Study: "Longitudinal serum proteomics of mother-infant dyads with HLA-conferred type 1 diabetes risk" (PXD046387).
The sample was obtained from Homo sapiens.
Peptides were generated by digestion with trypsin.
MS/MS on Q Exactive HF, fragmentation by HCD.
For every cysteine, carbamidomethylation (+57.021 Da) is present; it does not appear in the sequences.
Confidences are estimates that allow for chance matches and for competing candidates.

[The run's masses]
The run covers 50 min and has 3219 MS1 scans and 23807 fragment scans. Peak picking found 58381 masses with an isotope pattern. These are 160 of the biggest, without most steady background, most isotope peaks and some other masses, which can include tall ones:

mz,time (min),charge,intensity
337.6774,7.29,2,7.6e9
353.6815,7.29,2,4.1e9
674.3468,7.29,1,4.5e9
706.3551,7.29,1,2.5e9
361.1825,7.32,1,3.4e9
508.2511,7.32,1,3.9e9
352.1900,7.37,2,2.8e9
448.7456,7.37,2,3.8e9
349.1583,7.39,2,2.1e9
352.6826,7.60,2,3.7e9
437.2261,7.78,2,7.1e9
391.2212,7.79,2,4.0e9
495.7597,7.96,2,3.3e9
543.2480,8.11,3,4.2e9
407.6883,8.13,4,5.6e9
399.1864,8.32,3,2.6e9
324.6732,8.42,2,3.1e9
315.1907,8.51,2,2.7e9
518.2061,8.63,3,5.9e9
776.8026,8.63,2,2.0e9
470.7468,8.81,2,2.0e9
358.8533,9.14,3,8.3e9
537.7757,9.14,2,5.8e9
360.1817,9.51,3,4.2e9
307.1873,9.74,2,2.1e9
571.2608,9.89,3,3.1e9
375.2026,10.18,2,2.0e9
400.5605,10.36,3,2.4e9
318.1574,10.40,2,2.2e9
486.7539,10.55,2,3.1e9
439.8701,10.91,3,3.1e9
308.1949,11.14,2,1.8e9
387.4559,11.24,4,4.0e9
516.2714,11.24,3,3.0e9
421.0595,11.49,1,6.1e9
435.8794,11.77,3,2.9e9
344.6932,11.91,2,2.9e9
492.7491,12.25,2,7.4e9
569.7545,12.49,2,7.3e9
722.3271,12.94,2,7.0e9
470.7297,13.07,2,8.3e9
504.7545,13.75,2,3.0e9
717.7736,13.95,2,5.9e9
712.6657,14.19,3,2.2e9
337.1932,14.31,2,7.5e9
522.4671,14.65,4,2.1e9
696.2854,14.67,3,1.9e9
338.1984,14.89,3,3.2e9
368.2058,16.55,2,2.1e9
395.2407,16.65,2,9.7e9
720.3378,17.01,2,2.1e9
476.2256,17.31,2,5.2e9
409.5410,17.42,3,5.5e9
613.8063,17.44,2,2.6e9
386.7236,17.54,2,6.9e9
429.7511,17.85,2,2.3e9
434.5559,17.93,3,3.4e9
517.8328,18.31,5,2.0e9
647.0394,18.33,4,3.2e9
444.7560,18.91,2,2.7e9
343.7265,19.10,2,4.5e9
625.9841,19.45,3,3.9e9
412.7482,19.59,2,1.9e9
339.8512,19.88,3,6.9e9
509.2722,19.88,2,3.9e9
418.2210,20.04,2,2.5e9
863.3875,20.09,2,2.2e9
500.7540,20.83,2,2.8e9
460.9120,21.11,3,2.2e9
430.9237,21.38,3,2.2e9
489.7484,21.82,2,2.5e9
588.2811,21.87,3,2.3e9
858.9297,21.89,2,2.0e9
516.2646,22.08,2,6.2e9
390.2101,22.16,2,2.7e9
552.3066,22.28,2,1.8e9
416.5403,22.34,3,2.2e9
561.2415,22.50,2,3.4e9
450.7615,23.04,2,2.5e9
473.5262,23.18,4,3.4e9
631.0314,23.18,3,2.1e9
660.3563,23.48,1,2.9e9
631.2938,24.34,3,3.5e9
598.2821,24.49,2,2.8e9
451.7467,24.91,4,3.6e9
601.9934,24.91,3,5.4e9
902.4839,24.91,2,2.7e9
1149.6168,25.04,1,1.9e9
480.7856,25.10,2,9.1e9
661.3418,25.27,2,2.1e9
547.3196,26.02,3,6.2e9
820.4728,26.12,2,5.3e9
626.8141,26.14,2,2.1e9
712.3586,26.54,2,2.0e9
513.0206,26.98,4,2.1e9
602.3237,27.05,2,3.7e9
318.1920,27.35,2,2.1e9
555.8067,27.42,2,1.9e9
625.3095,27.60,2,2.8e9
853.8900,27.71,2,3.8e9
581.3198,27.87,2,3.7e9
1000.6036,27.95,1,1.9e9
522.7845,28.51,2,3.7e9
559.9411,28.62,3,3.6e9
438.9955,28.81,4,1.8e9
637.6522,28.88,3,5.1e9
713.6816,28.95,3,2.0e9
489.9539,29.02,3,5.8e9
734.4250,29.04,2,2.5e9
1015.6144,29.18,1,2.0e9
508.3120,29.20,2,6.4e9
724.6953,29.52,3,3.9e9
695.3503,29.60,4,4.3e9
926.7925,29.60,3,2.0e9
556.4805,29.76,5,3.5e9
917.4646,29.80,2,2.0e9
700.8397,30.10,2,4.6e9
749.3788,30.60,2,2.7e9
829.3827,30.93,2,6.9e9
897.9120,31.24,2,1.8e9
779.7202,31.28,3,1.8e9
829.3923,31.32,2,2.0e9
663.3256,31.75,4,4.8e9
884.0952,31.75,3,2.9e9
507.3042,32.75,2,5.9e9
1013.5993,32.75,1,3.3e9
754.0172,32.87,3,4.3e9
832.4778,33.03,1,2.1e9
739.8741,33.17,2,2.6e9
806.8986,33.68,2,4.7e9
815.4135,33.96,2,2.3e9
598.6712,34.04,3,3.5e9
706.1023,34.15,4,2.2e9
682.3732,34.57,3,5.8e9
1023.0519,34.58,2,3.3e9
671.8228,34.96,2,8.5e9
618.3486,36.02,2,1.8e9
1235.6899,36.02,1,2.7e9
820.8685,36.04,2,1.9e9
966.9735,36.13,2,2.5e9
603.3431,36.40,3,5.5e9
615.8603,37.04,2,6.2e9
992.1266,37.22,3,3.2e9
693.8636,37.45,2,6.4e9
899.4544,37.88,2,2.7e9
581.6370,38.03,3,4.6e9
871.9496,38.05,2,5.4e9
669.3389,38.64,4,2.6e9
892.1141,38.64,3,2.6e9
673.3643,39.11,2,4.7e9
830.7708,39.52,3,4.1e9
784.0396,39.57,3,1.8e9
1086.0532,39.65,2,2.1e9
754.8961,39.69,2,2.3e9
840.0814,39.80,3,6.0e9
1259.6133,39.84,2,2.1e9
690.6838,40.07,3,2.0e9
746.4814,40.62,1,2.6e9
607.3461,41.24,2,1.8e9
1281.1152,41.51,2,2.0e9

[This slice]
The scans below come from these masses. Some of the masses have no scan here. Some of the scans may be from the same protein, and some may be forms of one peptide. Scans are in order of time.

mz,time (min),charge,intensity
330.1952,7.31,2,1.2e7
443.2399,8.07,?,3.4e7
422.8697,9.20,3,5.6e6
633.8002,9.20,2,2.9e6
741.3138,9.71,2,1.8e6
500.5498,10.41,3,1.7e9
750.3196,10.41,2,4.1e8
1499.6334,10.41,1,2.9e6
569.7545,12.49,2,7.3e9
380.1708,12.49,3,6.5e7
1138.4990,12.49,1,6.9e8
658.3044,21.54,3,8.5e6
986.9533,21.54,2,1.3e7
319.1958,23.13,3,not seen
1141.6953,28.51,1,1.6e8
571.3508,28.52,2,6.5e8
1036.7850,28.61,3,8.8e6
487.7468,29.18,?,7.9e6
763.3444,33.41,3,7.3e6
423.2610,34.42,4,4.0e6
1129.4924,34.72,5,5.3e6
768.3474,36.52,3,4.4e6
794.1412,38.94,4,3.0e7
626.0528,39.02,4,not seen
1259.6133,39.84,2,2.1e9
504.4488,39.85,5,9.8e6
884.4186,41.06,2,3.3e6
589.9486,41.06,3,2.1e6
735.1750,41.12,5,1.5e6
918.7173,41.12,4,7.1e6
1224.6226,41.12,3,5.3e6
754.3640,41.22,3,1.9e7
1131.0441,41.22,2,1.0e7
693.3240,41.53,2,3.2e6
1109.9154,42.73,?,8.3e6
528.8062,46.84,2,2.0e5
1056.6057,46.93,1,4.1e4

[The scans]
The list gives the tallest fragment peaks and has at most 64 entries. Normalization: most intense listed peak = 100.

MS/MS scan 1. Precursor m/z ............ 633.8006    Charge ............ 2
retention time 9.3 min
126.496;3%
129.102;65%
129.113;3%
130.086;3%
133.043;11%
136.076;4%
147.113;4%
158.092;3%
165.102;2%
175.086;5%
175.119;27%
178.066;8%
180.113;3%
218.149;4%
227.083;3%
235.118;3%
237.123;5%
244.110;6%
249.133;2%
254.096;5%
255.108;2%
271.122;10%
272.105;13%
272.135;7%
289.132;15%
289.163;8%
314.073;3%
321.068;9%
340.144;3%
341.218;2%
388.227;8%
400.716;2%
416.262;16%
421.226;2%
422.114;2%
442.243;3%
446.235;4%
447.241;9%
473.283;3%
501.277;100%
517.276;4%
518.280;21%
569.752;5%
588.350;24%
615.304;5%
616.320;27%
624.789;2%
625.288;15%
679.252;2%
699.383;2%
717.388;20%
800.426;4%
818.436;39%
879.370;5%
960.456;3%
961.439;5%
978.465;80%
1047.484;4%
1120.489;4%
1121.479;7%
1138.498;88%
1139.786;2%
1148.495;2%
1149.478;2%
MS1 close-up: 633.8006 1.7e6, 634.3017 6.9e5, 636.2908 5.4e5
Assignments: 129.113 Imm-R | 133.043 Imm-C(cam) | 158.092 y1-17 | 175.119 y1 | 271.122 b2-18 | 272.105 b2-17 | 272.135 y2-17 | 289.132 b2 | 289.163 y2 | 321.068 internal CC | 388.227 y3 | 400.716 y7-18^2 | 422.114 internal CCT | 569.752 y9^2 | 588.350 y5 | 624.789 parent-18^2 | 625.288 parent-17^2 | 679.252 b5 | 699.383 y6-18 | 717.388 y6 | 800.426 y7-18 | 818.436 y7 | 879.370 b7 | 960.456 y8-18 | 961.439 y8-17 | 978.465 y8 | 1120.489 y9-18 | 1121.479 y9-17 | 1138.498 y9
Best hit: KCCTESLVNR
Probability: 99%
Alternative assignments: none in contention
Source protein: Albumin (ALB, P02768)

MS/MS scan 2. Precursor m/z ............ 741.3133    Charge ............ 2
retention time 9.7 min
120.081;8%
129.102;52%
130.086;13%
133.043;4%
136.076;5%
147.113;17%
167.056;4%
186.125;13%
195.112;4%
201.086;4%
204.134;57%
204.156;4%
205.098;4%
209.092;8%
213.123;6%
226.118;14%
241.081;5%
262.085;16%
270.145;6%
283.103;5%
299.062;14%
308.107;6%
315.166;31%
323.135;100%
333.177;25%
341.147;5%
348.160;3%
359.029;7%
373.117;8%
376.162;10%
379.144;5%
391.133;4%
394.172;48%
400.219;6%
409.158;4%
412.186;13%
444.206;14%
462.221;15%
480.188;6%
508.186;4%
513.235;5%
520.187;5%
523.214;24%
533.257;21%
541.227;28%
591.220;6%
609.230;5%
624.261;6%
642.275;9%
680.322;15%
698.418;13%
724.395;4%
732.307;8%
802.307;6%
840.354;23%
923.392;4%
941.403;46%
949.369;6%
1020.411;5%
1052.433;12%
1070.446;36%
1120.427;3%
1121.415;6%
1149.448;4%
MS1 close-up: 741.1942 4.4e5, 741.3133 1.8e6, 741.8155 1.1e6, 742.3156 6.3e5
Assignments: 120.081 Imm-F | 129.102 y1-18 | 130.086 y1-17 | 133.043 Imm-C(cam) | 147.113 y1 | 186.125 y2-18 | 201.086 internal AE | 204.134 y2 | 262.085 internal TC | 308.107 internal CF | 315.166 y3-18 | 333.177 y3 | 341.147 internal D[Dehydrated]DK | 379.144 internal CFA | 394.172 b4-18 | 412.186 b4 | 444.206 y4-18 | 462.221 y4 | 480.188 internal TCFA | 508.186 internal CFAE | 523.214 b5-18 | 533.257 y5 | 541.227 b5 | 624.261 b6-18 | 642.275 b6 | 680.322 y6 | 732.307 parent-18^2 | 802.307 b7 | 840.354 y7 | 923.392 y8-18 | 941.403 y8 | 949.369 b8 | 1020.411 b9 | 1052.433 y9-18 | 1070.446 y9 | 1149.448 b10
Best hit: AD[Dehydrated]DKETCFAEEGK
Probability: 45%
Alternative assignments: ADD[Dehydrated]KETCFAEEGK [45%]
These differ only in where the modification sits.
Source protein: Albumin (ALB, P02768)

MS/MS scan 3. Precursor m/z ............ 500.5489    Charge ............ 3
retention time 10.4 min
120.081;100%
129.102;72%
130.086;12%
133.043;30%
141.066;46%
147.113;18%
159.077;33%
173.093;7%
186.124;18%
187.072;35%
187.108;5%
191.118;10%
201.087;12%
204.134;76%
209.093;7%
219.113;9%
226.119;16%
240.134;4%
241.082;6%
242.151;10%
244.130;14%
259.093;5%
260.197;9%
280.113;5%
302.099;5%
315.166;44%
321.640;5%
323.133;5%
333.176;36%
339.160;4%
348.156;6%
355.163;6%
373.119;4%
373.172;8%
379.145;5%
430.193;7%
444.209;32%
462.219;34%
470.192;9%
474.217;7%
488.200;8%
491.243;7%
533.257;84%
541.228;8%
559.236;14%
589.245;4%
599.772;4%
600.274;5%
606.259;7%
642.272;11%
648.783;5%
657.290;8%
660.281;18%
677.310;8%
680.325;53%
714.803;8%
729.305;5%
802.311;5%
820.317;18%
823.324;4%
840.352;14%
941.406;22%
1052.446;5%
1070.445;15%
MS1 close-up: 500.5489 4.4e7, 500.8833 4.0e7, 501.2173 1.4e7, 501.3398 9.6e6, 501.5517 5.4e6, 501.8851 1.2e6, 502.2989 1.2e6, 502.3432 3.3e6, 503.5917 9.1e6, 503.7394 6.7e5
Assignments: 120.081 Imm-F | 129.102 y1-18 | 130.086 y1-17 | 133.043 Imm-C(cam) | 147.113 y1 | 159.077 a2 | 173.093 internal AE-28 | 186.124 y2-18 | 187.072 b2 | 187.108 y2-17 | 191.118 internal FA-28 | 201.087 internal AE | 204.134 y2 | 219.113 internal FA | 241.082 internal EE-18 | 244.130 internal DK | 259.093 internal EE | 302.099 b3 | 315.166 y3-18 | 321.640 b6-18^2 | 333.176 y3 | 348.156 internal FAE | 355.163 internal DKE-18 | 373.172 internal DKE | 379.145 internal CFA | 430.193 b4 | 444.209 y4-18 | 462.219 y4 | 474.217 internal DKET | 488.200 internal DDKE | 533.257 y5 | 541.228 b5-18 | 559.236 b5 | 599.772 y10^2 | 600.274 y10^2+i | 642.272 b6-18 | 648.783 y11-17^2 | 657.290 y11^2 | 660.281 b6 | 680.325 y6 | 714.803 y12^2 | 802.311 b7-18 | 820.317 b7 | 823.324 y7-17 | 840.352 y7 | 941.406 y8 | 1052.446 y9-18 | 1070.445 y9
Best hit: ADDKETCFAEEGK
Probability: 99%
Alternative assignments: none in contention
Source protein: Albumin (ALB, P02768)

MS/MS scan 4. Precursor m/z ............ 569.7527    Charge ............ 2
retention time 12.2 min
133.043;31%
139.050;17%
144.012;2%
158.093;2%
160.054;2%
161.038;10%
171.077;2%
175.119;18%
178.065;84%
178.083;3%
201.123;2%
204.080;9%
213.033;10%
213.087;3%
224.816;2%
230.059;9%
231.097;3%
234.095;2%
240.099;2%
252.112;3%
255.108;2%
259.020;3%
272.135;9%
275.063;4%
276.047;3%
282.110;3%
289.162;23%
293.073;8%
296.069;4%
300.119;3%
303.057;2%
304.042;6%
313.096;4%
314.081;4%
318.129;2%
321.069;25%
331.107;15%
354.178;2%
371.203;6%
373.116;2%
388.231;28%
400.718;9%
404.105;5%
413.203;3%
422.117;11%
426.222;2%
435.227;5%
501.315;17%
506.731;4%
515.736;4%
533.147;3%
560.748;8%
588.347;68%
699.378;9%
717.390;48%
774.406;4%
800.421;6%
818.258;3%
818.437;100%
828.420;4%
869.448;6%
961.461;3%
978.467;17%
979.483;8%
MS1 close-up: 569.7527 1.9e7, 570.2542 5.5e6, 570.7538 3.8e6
Compared with scan 1, this peptide measures about 128.10 Da lighter. Shared peaks include scan 1's y1, y2, y3, y5, y6, y7 and y8.
Assignments: 133.043 a1 | 158.093 y1-17 | 175.119 y1 | 201.123 internal SL | 213.087 internal TE-18 | 231.097 internal TE | 272.135 y2-17 | 289.162 y2 | 293.073 a2 | 300.119 internal TES-18 | 303.057 b2-18 | 318.129 internal TES | 321.069 b2 | 371.203 y3-17 | 388.231 y3 | 400.718 y7-18^2 | 404.105 b3-18 | 422.117 b3 | 501.315 y4 | 533.147 b4-18 | 560.748 parent-18^2 | 588.347 y5 | 699.378 y6-18 | 717.390 y6 | 800.421 y7-18 | 818.437 y7 | 978.467 y8
Best hit: CCTESLVNR
Probability: 99%
Alternative assignments: none in contention
Source protein: Albumin (ALB, P02768)

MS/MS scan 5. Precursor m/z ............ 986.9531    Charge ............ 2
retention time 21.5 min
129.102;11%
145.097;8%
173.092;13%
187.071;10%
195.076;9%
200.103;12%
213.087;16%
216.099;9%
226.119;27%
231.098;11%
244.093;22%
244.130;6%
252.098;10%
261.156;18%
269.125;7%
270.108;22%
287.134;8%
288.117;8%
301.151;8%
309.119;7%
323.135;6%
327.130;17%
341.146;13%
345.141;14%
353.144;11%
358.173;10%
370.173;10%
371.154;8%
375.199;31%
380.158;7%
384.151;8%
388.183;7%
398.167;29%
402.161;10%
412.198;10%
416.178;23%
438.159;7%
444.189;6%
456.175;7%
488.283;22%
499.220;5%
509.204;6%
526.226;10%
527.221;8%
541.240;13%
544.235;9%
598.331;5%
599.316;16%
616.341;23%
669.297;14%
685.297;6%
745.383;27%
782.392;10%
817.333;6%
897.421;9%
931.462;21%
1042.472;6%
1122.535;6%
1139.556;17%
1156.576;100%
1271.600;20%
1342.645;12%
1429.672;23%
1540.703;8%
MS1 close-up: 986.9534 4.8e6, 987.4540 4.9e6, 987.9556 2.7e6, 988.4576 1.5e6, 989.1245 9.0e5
Assignments: 129.102 y1-18 | 145.097 internal TA-28 | 173.092 internal TA | 187.071 internal GE | 200.103 internal AQ | 213.087 internal DP | 216.099 a3 | 226.119 internal PQ | 231.098 internal ET | 244.093 b3 | 244.130 y2-17 | 261.156 y2 | 269.125 internal AQS-18 | 270.108 internal GET-18 | 287.134 internal AQS | 288.117 internal GET | 301.151 internal TAQ | 327.130 b4-18 | 341.146 internal DPQ | 345.141 b4 | 358.173 y3-17 | 371.154 internal SADP | 375.199 y3 | 388.183 a5 | 398.167 b5-18 | 402.161 internal QSAD | 412.198 internal PQW | 416.178 b5 | 444.189 internal QWE | 488.283 y4 | 526.226 b6-18 | 527.221 internal DPQW | 541.240 internal PQWE | 544.235 b6 | 599.316 y5-17 | 616.341 y5 | 669.297 internal PQWEQ | 745.383 y6 | 817.333 b9 | 931.462 y7 | 1139.556 y9-17 | 1156.576 y9 | 1271.600 y10 | 1342.645 y11 | 1429.672 y12 | 1540.703 y13-17
Best hit: GGETAQSADPQWEQLNNK
Probability: 99%
Alternative assignments: none in contention
Source protein: Heparin cofactor 2 (SERPIND1, P05546)

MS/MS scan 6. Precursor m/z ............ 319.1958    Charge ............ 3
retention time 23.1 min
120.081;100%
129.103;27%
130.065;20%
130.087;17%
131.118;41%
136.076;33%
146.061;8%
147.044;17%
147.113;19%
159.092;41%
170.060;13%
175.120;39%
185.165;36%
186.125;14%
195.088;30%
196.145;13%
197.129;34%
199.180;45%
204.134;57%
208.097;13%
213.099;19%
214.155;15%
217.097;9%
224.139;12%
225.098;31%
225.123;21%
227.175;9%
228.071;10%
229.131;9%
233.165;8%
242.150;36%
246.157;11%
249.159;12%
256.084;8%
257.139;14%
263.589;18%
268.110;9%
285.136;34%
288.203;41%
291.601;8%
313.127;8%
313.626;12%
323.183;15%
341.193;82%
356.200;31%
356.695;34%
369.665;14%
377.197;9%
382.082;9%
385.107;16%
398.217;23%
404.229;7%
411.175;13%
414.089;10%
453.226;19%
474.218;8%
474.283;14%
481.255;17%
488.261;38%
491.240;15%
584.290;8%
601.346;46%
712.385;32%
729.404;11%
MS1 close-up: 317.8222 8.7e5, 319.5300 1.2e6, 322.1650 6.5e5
Assignments: 120.081 Imm-F | 129.103 y1-18 | 130.087 y1-17 | 147.113 y1 | 186.125 y2-18 | 199.180 a2 | 204.134 y2 | 227.175 b2 | 323.183 y3-18 | 341.193 y3 | 356.695 y6-17^2 | 398.217 internal LFH | 488.261 y4 | 601.346 y5 | 712.385 y6-17 | 729.404 y6
Best hit: ILQLFHGK
Probability: 99%
Alternative assignments: none in contention
Source protein: Heparin cofactor 2 (SERPIND1, P05546)

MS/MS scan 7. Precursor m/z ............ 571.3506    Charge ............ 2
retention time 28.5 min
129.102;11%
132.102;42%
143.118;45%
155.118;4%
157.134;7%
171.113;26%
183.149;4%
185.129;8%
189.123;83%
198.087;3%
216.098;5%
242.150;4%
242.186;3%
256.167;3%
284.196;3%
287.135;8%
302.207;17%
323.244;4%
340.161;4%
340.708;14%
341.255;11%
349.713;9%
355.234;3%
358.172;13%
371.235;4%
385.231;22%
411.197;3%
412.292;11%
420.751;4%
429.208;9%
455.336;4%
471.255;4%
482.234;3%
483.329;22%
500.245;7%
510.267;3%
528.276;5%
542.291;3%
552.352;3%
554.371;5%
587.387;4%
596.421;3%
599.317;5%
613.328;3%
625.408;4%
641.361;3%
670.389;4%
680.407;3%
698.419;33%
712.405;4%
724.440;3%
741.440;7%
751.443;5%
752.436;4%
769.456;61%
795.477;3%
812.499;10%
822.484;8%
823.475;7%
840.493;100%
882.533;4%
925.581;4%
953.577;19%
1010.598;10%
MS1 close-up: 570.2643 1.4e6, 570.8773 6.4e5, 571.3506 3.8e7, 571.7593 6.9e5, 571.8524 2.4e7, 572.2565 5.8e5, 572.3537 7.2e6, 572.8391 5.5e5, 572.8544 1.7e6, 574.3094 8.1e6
Assignments: 132.102 y1 | 157.134 internal AL-28 | 171.113 y2-18 | 185.129 internal AL | 189.123 y2 | 198.087 internal SQ-18 | 216.098 internal SQ | 242.150 internal VAA | 242.186 b2 | 256.167 internal AAL | 284.196 y3-18 | 287.135 internal ASQ | 302.207 y3 | 323.244 b3-18 | 340.708 b7-18^2 | 341.255 b3 | 349.713 b7^2 | 355.234 y4-18 | 358.172 internal AASQ | 385.231 b8^2 | 412.292 b4 | 420.751 b9^2 | 455.336 a5 | 483.329 b5 | 552.352 b6-18 | 641.361 y7-18 | 680.407 b7-18 | 698.419 b7 | 712.405 y8-18 | 751.443 b8-18 | 752.436 b8-17 | 769.456 b8 | 812.499 a9 | 822.484 b9-18 | 840.493 b9 | 925.581 a10 | 953.577 b10 | 1010.598 b11
Best hit: KLVAASQAALGL
Probability: 99%
Alternative assignments: none in contention
Source protein: Albumin (ALB, P02768)

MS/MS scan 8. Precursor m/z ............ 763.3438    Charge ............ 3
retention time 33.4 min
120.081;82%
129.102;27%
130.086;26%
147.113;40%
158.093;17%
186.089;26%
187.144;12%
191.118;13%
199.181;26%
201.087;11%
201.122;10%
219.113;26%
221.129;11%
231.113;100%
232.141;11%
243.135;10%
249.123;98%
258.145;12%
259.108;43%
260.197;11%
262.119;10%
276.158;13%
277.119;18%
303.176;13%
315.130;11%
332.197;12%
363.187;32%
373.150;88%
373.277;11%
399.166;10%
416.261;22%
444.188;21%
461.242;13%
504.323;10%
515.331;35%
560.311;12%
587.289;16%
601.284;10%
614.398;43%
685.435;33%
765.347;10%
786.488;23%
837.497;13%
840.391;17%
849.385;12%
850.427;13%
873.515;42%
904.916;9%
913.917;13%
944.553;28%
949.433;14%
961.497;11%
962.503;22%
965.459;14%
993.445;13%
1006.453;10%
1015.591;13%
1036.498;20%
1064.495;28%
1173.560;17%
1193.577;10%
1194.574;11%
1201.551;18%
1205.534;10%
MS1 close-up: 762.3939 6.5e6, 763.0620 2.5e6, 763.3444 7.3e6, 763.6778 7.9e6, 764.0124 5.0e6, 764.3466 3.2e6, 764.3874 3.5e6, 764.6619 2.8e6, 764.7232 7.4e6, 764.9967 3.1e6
Assignments: 120.081 Imm-F | 129.102 y1-18 | 130.086 y1-17 | 147.113 y1 | 201.087 internal AE | 201.122 internal LS | 249.123 a2 | 258.145 y2-18 | 259.108 b2-18 | 262.119 internal FN | 276.158 y2 | 277.119 b2 | 315.130 internal NAE | 363.187 y3 | 373.150 b3-18 | 444.188 b4-18 | 587.289 y10^2 | 840.391 y14-18^2 | 849.385 y14^2 | 850.427 y7 | 904.916 y15-18^2 | 913.917 y15^2 | 949.433 y16^2 | 965.459 y8 | 1006.453 y17^2 | 1036.498 y9 | 1173.560 y10
Best hit: EFNAETFT[Formyl]FHADICTLSEK
Probability: 35%
Alternative assignments: EFNAET[Formyl]FTFHADICTLSEK [35%]; EFNAETFTFHADICT[Formyl]LSEK [15%]; anything else [15%]
These differ only in where the modification sits.
Source protein: Albumin (ALB, P02768)

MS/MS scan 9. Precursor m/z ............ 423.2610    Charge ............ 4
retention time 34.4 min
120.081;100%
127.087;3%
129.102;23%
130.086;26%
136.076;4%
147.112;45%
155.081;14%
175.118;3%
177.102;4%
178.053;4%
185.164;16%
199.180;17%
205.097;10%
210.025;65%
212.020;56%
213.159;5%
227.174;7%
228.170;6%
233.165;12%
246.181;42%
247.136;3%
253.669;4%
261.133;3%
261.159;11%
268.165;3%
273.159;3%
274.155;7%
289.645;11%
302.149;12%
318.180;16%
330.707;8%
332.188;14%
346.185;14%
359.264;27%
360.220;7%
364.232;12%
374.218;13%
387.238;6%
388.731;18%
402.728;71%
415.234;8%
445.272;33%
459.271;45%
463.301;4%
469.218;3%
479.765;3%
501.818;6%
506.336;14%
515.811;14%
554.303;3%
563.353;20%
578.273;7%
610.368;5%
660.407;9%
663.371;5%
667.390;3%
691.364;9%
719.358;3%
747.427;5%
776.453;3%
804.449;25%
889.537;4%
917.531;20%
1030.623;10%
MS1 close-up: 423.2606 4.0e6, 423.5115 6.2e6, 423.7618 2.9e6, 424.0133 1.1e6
Assignments: 120.081 Imm-F | 127.087 internal PG-28 | 129.102 y1-18 | 130.086 y1-17 | 147.112 y1 | 155.081 internal PG | 177.102 internal GF-28 | 185.164 internal LV-28 | 199.180 a2 | 205.097 internal GF | 213.159 internal LV | 227.174 b2 | 228.170 y2-18 | 233.165 internal FL-28 | 246.181 y2 | 253.669 y4^2 | 261.159 internal FL | 268.165 internal LPG | 302.149 internal PGF | 318.180 internal GFL | 330.707 y6^2 | 359.264 y3 | 364.232 b3 | 374.218 b6^2 | 402.728 b7^2 | 415.234 internal LPGF | 459.271 b8^2 | 463.301 b4 | 506.336 y4 | 515.811 b9^2 | 563.353 y5 | 610.368 b5 | 660.407 y6 | 747.427 b6 | 776.453 a7 | 804.449 b7 | 889.537 a8 | 917.531 b8 | 1030.623 b9
Best hit: ILHVFHGLLPGFLVK
Probability: 99%
Alternative assignments: none in contention
Source protein: Proprotein convertase subtilisin/kexin type 9 (PCSK9, Q8NBP7)

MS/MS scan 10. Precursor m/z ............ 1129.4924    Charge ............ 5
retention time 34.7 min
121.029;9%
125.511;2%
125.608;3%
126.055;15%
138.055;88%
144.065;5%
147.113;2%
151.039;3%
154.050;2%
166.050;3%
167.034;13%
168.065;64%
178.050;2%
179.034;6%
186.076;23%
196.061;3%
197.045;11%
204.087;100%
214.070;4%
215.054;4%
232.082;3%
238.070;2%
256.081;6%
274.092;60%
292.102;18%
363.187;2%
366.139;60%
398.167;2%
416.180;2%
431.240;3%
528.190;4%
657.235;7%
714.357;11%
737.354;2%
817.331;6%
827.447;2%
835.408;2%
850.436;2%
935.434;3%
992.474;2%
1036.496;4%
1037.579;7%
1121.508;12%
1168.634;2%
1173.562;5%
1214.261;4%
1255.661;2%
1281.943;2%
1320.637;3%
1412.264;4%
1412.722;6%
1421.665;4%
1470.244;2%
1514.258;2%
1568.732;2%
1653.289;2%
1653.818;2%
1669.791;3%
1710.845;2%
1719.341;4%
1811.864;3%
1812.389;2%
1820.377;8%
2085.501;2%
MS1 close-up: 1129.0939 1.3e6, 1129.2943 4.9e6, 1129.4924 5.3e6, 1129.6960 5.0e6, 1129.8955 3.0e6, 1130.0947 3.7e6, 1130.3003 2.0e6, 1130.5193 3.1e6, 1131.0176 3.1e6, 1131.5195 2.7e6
Assignments: none made
Best hit: unassigned

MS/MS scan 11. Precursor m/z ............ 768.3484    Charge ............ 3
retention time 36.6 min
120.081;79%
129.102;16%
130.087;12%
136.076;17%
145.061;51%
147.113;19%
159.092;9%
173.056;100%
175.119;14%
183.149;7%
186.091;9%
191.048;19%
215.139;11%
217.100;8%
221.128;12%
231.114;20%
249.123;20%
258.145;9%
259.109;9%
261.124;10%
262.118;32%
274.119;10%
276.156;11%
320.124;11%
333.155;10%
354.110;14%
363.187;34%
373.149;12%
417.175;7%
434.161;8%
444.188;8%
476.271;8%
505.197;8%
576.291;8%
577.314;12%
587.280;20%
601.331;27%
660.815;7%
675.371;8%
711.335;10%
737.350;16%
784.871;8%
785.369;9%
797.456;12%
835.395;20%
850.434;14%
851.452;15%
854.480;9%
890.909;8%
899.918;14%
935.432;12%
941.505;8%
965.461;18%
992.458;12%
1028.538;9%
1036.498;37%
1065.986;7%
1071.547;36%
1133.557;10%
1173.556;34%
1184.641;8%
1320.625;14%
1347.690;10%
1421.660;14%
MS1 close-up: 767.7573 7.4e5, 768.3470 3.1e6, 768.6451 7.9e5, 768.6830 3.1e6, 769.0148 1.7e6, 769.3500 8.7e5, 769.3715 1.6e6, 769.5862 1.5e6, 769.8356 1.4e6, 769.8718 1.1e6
Assignments: 120.081 Imm-F | 129.102 y1-18 | 130.087 y1-17 | 145.061 a1 | 147.113 y1 | 173.056 b1 | 215.139 internal TL | 221.128 internal TF-28 | 231.114 internal TF-18 | 249.123 internal TF | 258.145 y2-18 | 262.118 internal FN | 276.156 y2 | 320.124 b2 | 333.155 internal FNA | 363.187 y3 | 434.161 b3 | 476.271 y4 | 577.314 y5 | 587.280 y10^2 | 660.815 y11^2 | 711.335 y12^2 | 737.350 y6 | 784.871 y13^2 | 785.369 y13^2+i | 835.395 y14^2 | 850.434 y7 | 890.909 y15-18^2 | 899.918 y15^2 | 935.432 y16^2 | 965.461 y8 | 992.458 y17^2 | 1036.498 y9 | 1065.986 y18^2 | 1173.556 y10 | 1320.625 y11 | 1421.660 y12
Best hit: [Carbamyl]-EFNAETFTFHADICTLSEK
Probability: 90%
Alternative assignments: none in contention
Source protein: Albumin (ALB, P02768)

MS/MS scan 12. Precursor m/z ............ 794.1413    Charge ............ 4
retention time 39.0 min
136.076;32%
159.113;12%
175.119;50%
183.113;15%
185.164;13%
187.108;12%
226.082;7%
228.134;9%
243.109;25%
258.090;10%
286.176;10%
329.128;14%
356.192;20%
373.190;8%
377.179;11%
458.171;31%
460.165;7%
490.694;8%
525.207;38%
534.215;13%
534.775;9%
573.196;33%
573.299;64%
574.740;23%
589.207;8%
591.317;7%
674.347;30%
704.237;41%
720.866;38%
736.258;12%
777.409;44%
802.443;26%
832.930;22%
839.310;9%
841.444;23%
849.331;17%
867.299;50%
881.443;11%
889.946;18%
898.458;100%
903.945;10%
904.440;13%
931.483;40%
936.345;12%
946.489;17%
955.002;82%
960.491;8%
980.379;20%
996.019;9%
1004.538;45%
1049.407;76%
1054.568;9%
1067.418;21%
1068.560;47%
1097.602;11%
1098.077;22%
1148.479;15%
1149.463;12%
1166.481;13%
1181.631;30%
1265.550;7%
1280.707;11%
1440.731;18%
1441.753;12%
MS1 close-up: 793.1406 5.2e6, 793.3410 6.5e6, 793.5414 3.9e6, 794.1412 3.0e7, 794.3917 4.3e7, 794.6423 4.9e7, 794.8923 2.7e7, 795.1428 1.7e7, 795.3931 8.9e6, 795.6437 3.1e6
Assignments: 136.076 Imm-Y | 159.113 internal SV-28 | 175.119 y1 | 187.108 internal SV | 228.134 internal LN | 243.109 internal NQ | 258.090 internal PC | 286.176 internal SVV | 329.128 internal PCA | 356.192 internal LNQ | 373.190 internal LCV | 377.179 y3 | 458.171 internal PCAE | 460.165 b4 | 534.775 y9^2 | 573.196 internal PCAED | 573.299 y5 | 589.207 b5 | 591.317 y10^2 | 674.347 y6 | 704.237 b6 | 720.866 y12^2 | 736.258 internal PCAEDY | 777.409 y13^2 | 802.443 y7 | 832.930 y14-17^2 | 839.310 a7 | 841.444 y14^2 | 867.299 b7 | 889.946 y15-17^2 | 898.458 y15^2 | 931.483 y8 | 946.489 y16-17^2 | 955.002 y16^2 | 980.379 b8 | 996.019 y17-17^2 | 1004.538 y17^2 | 1049.407 b9-18 | 1067.418 b9 | 1148.479 b10-18 | 1166.481 b10 | 1181.631 y10 | 1265.550 b11 | 1280.707 y11 | 1440.731 y12
Best hit: MPCAEDYLSVVLNQLCVLHEKTPVSDR
Probability: 60%
Alternative assignments: PMCAEDYLSVVLNQLCVLHEKTPVSDR [40%]
The peaks leave doubt about the order of one residue pair.
Source protein: Albumin (ALB, P02768), if the peptide is right

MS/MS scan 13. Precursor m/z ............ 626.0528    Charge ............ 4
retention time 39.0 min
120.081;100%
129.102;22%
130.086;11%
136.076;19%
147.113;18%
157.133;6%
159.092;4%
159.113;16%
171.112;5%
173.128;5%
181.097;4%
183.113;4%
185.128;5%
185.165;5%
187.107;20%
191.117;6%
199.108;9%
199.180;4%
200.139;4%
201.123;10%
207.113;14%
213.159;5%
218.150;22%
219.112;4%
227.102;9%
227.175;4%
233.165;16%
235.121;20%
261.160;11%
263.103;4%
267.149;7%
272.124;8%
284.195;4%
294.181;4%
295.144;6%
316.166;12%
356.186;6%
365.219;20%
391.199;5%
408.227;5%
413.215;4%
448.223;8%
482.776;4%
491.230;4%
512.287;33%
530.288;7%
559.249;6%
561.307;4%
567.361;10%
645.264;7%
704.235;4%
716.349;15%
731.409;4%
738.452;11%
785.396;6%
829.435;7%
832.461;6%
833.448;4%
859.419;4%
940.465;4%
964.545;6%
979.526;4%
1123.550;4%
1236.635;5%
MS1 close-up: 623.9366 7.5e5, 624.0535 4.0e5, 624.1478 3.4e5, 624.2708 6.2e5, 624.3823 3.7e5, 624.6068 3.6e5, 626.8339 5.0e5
Assignments: 129.102 y1-18 | 130.086 y1-17 | 136.076 Imm-Y | 147.113 y1 | 207.113 y3^2 | 413.215 y3 | 704.235 b6 | 785.396 y6 | 1123.550 y9 | 1236.635 y10
Best hit: MPCAEDYLSVVLN[Ammonia-loss]QLCVLHEK
Probability: 25%
Alternative assignments: MPCAEDYLSVVLNQ[Ammonia-loss]LCVLHEK [10%]; anything else [65%]
These differ only in where the modification sits.
Source protein: Albumin (ALB, P02768), if the peptide is right

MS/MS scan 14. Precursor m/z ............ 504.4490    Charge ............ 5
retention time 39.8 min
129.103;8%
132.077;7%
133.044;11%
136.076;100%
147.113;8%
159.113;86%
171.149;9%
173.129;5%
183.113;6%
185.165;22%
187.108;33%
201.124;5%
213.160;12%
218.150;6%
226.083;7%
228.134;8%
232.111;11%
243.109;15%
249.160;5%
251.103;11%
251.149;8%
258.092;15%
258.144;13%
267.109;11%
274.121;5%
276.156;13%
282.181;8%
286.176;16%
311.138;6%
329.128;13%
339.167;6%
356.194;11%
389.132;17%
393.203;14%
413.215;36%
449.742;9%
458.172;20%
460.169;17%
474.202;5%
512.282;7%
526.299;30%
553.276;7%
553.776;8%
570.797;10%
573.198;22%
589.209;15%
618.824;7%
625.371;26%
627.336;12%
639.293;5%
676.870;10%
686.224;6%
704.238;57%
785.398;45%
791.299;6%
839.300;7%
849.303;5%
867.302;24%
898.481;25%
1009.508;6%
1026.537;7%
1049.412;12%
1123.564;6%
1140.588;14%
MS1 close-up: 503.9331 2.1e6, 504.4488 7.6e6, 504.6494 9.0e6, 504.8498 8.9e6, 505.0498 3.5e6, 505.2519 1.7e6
Assignments: 129.103 y1-18 | 133.044 Imm-C(cam) | 136.076 Imm-Y | 147.113 y1 | 159.113 internal SV-28 | 173.129 internal LS-28 | 183.113 internal LS-18 | 185.165 internal VL-28 | 187.108 internal SV | 201.124 internal LS | 213.160 internal VL | 228.134 internal LN | 243.109 internal NQ | 251.149 internal LH | 258.092 internal PC | 258.144 y2-18 | 267.109 internal HE | 274.121 internal LC | 276.156 y2 | 286.176 internal SVV | 329.128 internal PCA | 356.194 internal LNQ | 389.132 b3 | 393.203 y6^2 | 413.215 y3 | 449.742 y7^2 | 458.172 internal PCAE | 460.169 b4 | 526.299 y4 | 570.797 y9^2 | 573.198 internal PCAED | 589.209 b5 | 618.824 y10-17^2 | 625.371 y5 | 627.336 y10^2 | 676.870 y11^2 | 686.224 b6-18 | 704.238 b6 | 785.398 y6 | 867.302 b7 | 898.481 y7 | 1009.508 y8-17 | 1026.537 y8 | 1049.412 b9-18 | 1123.564 y9-17 | 1140.588 y9
Best hit: MPCAEDYLSVVLNQLCVLHEK
Probability: 98%
Alternative assignments: none in contention
Source protein: Albumin (ALB, P02768)

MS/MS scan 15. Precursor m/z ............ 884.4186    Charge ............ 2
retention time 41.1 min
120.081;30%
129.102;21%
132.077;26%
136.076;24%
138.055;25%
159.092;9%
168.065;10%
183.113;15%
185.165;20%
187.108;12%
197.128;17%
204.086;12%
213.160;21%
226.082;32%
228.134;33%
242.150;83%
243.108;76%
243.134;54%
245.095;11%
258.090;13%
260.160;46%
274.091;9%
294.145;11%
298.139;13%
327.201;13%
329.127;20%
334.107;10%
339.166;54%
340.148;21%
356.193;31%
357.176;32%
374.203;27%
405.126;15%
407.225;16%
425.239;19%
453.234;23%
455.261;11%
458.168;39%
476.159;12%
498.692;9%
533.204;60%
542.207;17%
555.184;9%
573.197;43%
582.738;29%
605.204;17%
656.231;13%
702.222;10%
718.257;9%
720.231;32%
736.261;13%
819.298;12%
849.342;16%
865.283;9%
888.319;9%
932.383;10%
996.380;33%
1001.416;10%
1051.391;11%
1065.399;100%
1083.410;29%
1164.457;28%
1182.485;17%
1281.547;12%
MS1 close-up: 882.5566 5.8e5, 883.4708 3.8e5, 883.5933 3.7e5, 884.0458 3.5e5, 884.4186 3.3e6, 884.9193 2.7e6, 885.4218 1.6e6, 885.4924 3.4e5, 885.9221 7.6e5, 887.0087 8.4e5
Assignments: 136.076 Imm-Y | 242.150 y2-18 | 243.134 y2-17 | 245.095 b2 | 260.160 y2 | 327.201 internal VLN | 329.127 internal PCA | 356.193 y3-18 | 357.176 y3-17 | 374.203 y3 | 405.126 b3 | 455.261 internal VLNQ | 458.168 internal PCAE | 476.159 b4 | 573.197 internal PCAED | 605.204 b5 | 656.231 b6-64 | 702.222 b6-18 | 720.231 b6 | 736.261 internal PCAEDY | 819.298 b7-64 | 865.283 b7-18 | 932.383 b8-64 | 996.380 b8 | 1065.399 b9-18 | 1083.410 b9 | 1182.485 b10 | 1281.547 b11
Best hit: M[Oxidation]PCAEDYLSVVLNQL
Probability: 95%
Alternative assignments: MP[Oxidation]CAEDYLSVVLNQL [5%]
These differ only in where the modification sits.
Source protein: Albumin (ALB, P02768)

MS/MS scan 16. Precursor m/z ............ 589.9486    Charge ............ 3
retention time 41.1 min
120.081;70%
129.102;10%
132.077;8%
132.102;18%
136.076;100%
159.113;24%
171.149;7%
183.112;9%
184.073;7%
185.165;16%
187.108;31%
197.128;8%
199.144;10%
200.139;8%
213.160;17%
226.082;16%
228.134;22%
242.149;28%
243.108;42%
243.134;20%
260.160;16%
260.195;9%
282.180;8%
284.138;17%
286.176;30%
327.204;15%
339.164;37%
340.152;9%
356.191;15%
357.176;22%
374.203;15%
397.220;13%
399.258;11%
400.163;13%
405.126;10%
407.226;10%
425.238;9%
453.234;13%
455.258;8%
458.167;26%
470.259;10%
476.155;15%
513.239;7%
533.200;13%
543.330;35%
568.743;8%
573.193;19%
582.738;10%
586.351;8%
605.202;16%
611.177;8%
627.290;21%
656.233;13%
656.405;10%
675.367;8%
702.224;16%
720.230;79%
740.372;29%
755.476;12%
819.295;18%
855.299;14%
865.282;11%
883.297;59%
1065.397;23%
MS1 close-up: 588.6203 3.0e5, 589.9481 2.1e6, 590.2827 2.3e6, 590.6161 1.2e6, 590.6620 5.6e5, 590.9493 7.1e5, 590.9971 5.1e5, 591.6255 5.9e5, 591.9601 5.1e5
Same neutral mass as scan 15, in a different charge state and at about the same time. The peaks in common include scan 15's b3, b4, b5, b6, y2 and y3.
Assignments: 132.102 y1 | 136.076 Imm-Y | 242.149 y2-18 | 243.134 y2-17 | 260.160 y2 | 286.176 internal SVV | 327.204 internal VLN | 356.191 y3-18 | 357.176 y3-17 | 374.203 y3 | 399.258 internal LSVV | 405.126 b3 | 455.258 internal VLNQ | 458.167 internal PCAE | 470.259 y4-17 | 476.155 b4 | 573.193 internal PCAED | 586.351 y5 | 605.202 b5 | 656.233 b6-64 | 702.224 b6-18 | 720.230 b6 | 819.295 b7-64 | 855.299 a7 | 865.282 b7-18 | 883.297 b7 | 1065.397 b9-18
Best hit: M[Oxidation]PCAEDYLSVVLNQL
Probability: 95%
Alternative assignments: none in contention
Source protein: Albumin (ALB, P02768)

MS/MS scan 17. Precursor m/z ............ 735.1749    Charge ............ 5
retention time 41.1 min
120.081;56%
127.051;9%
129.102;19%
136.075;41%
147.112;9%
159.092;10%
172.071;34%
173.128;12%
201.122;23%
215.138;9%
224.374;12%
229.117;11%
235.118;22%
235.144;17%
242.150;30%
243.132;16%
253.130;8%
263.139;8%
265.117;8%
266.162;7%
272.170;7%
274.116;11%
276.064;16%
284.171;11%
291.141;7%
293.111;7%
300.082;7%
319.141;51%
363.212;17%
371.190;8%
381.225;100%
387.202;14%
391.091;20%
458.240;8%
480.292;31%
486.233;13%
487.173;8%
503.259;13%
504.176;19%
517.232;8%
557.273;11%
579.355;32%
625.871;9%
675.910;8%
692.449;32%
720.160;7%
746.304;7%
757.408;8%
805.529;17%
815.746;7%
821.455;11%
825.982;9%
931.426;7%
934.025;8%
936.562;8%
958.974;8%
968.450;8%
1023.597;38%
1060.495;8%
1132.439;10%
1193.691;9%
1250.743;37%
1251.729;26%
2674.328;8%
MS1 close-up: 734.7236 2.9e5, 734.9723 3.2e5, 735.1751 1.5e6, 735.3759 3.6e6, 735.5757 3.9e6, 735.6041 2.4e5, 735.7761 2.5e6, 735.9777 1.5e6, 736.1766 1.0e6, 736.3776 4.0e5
Assignments: 120.081 Imm-F | 129.102 y1-18 | 136.075 Imm-Y | 147.112 y1 | 172.071 b2 | 173.128 internal IS-28 | 201.122 internal IS | 215.138 internal EL-28 | 229.117 internal LD | 235.118 internal PH | 235.144 internal YV-28 | 242.150 internal LQ | 243.132 internal EL | 263.139 internal YV | 265.117 internal EY-28 | 266.162 y2-18 | 276.064 internal DC | 284.171 y2 | 291.141 a3 | 293.111 internal EY | 319.141 b3 | 363.212 y3-18 | 371.190 internal QEL | 381.225 y3 | 391.091 internal DCD | 480.292 y4 | 486.233 b5-17 | 503.259 b5 | 504.176 internal LDCD | 557.273 b6-17 | 579.355 y5 | 625.871 y12^2 | 692.449 y6 | 805.529 y7 | 821.455 y15^2 | 931.426 b9 | 936.562 y8 | 1023.597 y9 | 1193.691 y11 | 1250.743 y12
Best hit: GNFLAANDQELDCDILQLEYVGGISMLIVVPHK
Probability: 99%
Alternative assignments: none in contention
Source protein: Heparin cofactor 2 (SERPIND1, P05546)

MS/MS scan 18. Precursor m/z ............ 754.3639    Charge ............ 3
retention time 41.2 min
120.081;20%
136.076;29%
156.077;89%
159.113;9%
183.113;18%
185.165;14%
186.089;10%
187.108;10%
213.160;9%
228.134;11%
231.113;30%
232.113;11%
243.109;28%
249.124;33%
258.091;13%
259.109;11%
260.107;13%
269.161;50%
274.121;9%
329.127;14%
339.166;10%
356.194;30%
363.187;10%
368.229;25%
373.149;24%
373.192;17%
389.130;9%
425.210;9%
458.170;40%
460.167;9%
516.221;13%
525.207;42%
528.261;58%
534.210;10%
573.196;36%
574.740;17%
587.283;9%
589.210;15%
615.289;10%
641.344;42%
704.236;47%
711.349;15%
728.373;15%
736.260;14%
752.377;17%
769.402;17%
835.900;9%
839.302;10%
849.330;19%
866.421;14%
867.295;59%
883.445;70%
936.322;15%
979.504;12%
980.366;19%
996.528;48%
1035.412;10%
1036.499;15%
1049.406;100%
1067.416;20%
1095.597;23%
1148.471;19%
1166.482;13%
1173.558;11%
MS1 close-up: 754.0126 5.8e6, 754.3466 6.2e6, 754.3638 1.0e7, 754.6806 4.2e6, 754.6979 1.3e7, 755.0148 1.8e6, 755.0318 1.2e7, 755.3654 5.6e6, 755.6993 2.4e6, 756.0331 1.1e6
Against scan 14, the neutral mass is about 257.14 Da lighter. Shared peaks include scan 14's b3, b4, b5, b6 and b7. Moved by the same mass: scan 14's y3 to 156.077 (y1 here), y4 to 269.161 (y2 here), y5 to 368.229 (y3 here), y6 to 528.261 (y4 here), y7 to 641.344 (y5 here).
Assignments: 136.076 Imm-Y | 156.077 y1 | 159.113 internal SV-28 | 185.165 internal VL-28 | 187.108 internal SV | 213.160 internal VL | 228.134 internal LN | 232.113 internal CV-28 | 243.109 internal NQ | 258.091 internal PC | 260.107 internal CV | 269.161 y2 | 274.121 internal LC | 329.127 internal PCA | 356.194 internal LNQ | 368.229 y3 | 373.192 internal LCV | 389.130 b3 | 458.170 internal PCAE | 460.167 b4 | 516.221 internal NQLC | 528.261 y4 | 573.196 internal PCAED | 589.210 b5 | 641.344 y5 | 704.236 b6 | 736.260 internal PCAEDY | 752.377 y6-17 | 769.402 y6 | 839.302 a7 | 866.421 y7-17 | 867.295 b7 | 883.445 y7 | 979.504 y8-17 | 996.528 y8 | 1049.406 b9-18 | 1067.416 b9 | 1095.597 y9 | 1148.471 b10-18 | 1166.482 b10
Best hit: MPCAEDYLSVVLNQLCVLH
Probability: 99%
Alternative assignments: none in contention
Source protein: Albumin (ALB, P02768)

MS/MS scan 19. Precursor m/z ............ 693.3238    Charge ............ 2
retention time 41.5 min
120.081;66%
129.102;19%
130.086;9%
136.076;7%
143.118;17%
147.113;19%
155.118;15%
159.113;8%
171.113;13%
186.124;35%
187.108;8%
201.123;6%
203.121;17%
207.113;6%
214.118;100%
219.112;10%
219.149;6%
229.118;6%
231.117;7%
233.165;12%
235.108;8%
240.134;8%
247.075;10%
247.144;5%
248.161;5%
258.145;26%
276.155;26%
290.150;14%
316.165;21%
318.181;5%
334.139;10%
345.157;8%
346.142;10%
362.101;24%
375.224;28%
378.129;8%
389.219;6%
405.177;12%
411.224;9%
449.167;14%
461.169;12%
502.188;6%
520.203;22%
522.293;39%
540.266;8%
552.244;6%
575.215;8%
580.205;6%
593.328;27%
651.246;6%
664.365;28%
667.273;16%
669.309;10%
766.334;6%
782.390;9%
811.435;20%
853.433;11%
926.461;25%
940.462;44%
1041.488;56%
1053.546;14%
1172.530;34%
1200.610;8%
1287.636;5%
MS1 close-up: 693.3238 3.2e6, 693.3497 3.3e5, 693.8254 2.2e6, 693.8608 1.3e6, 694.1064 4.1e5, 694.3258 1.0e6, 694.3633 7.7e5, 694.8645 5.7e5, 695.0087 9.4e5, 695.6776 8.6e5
Assignments: 120.081 Imm-F | 129.102 y1-18 | 130.086 y1-17 | 147.113 y1 | 186.124 a2 | 201.123 internal VE-28 | 203.121 internal VM-28 | 214.118 b2 | 219.112 internal FA | 219.149 internal FV-28 | 229.118 internal VE | 231.117 internal VM | 247.075 internal MD | 247.144 internal FV | 258.145 y2-18 | 276.155 y2 | 290.150 internal FAA | 318.181 internal AFV | 334.139 internal DFA | 345.157 b3 | 346.142 internal VMD | 362.101 internal MDD | 375.224 y3 | 378.129 internal DDF | 389.219 internal AAFV | 405.177 internal DFAA | 449.167 internal DDFA | 461.169 internal VMDD | 522.293 y4 | 575.215 b5 | 593.328 y5 | 664.365 y6 | 811.435 y7 | 926.461 y8 | 1041.488 y9 | 1172.530 y10
Best hit: [Carbamyl]-AVMDDFAAFVEK
Probability: 85%
Alternative assignments: anything else [15%]
Source protein: Albumin (ALB, P02768)

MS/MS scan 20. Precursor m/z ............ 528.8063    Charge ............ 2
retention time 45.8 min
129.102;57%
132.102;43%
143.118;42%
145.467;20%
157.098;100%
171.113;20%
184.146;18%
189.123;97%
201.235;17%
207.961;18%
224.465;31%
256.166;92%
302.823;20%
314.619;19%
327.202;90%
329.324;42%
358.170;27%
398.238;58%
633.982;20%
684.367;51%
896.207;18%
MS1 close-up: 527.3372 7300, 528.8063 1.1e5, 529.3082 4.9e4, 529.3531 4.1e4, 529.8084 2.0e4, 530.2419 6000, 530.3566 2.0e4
Against scan 7, this peptide measures about 85.09 Da lighter. Recurring here: scan 7's y1 and y2. Shifted by that mass: scan 7's b2 to 157.098 (b1 here), b3 to 256.166 (b2 here), b4 to 327.202 (b3 here), b5 to 398.238 (b4 here), b8 to 684.367 (b7 here).
Assignments: 129.102 a1 | 132.102 y1 | 157.098 b1 | 171.113 y2-18 | 189.123 y2 | 256.166 b2 | 327.202 b3 | 358.170 internal AASQ | 398.238 b4 | 684.367 b7
Best hit: [Carbamyl]-LVAASQAALGL
Probability: 90%
Alternative assignments: none in contention
Source protein: Albumin (ALB, P02768)

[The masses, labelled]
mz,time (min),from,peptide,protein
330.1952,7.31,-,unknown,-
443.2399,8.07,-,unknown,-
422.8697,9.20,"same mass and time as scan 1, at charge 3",KCCTESLVNR,ALB
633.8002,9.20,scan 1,KCCTESLVNR,ALB
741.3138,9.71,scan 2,AD[Dehydrated]DKETCFAEEGK (site uncertain),ALB
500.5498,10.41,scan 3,ADDKETCFAEEGK,ALB
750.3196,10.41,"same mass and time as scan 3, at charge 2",ADDKETCFAEEGK,ALB
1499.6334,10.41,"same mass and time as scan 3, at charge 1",ADDKETCFAEEGK,ALB
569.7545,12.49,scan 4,CCTESLVNR,ALB
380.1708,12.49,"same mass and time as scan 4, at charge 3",CCTESLVNR,ALB
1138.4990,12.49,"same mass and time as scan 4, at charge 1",CCTESLVNR,ALB
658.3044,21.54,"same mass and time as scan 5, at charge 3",GGETAQSADPQWEQLNNK,SERPIND1
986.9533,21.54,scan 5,GGETAQSADPQWEQLNNK,SERPIND1
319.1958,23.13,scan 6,ILQLFHGK,SERPIND1
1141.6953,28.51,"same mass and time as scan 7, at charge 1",KLVAASQAALGL,ALB
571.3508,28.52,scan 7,KLVAASQAALGL,ALB
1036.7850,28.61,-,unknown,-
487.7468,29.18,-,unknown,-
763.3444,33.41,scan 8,EFNAETFT[Formyl]FHADICTLSEK (site uncertain),ALB
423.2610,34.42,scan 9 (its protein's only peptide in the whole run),ILHVFHGLLPGFLVK,PCSK9 (rests on one peptide)
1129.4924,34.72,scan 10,unknown,-
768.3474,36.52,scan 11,[Carbamyl]-EFNAETFTFHADICTLSEK,ALB
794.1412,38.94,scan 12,MPCAEDYLSVVLNQLCVLHEKTPVSDR (uncertain),"ALB, if the peptide is right"
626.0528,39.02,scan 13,MPCAEDYLSVVLN[Ammonia-loss]QLCVLHEK (only a guess),"ALB, if the peptide is right"
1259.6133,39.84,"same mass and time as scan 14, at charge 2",MPCAEDYLSVVLNQLCVLHEK,ALB
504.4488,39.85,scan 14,MPCAEDYLSVVLNQLCVLHEK,ALB
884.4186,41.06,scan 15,M[Oxidation]PCAEDYLSVVLNQL (site uncertain),ALB
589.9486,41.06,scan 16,M[Oxidation]PCAEDYLSVVLNQL,ALB
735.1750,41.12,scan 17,GNFLAANDQELDCDILQLEYVGGISMLIVVPHK,SERPIND1
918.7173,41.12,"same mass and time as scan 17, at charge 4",GNFLAANDQELDCDILQLEYVGGISMLIVVPHK,SERPIND1
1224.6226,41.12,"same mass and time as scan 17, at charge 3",GNFLAANDQELDCDILQLEYVGGISMLIVVPHK,SERPIND1
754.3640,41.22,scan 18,MPCAEDYLSVVLNQLCVLH,ALB
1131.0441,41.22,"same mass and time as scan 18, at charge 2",MPCAEDYLSVVLNQLCVLH,ALB
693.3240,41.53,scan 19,[Carbamyl]-AVMDDFAAFVEK,ALB
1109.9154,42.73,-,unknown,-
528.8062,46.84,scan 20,[Carbamyl]-LVAASQAALGL,ALB
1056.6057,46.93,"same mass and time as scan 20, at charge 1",[Carbamyl]-LVAASQAALGL,ALB

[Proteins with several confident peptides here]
- Scans 1, 2, 3, 4, 7, 8, 11, 14, 15, 16, 18, 19 and 20: 10 peptides of Albumin (ALB, P02768). These scans cover residues 470-490, 499-508, 525-543, 570-581 and 585-609 of its 609 residues. Scans 12 and 13 may belong here too.
- Scans 5, 6 and 17: 3 peptides of Heparin cofactor 2 (SERPIND1, P05546). These scans cover residues 31-48, 113-120 and 330-362 of its 499 residues.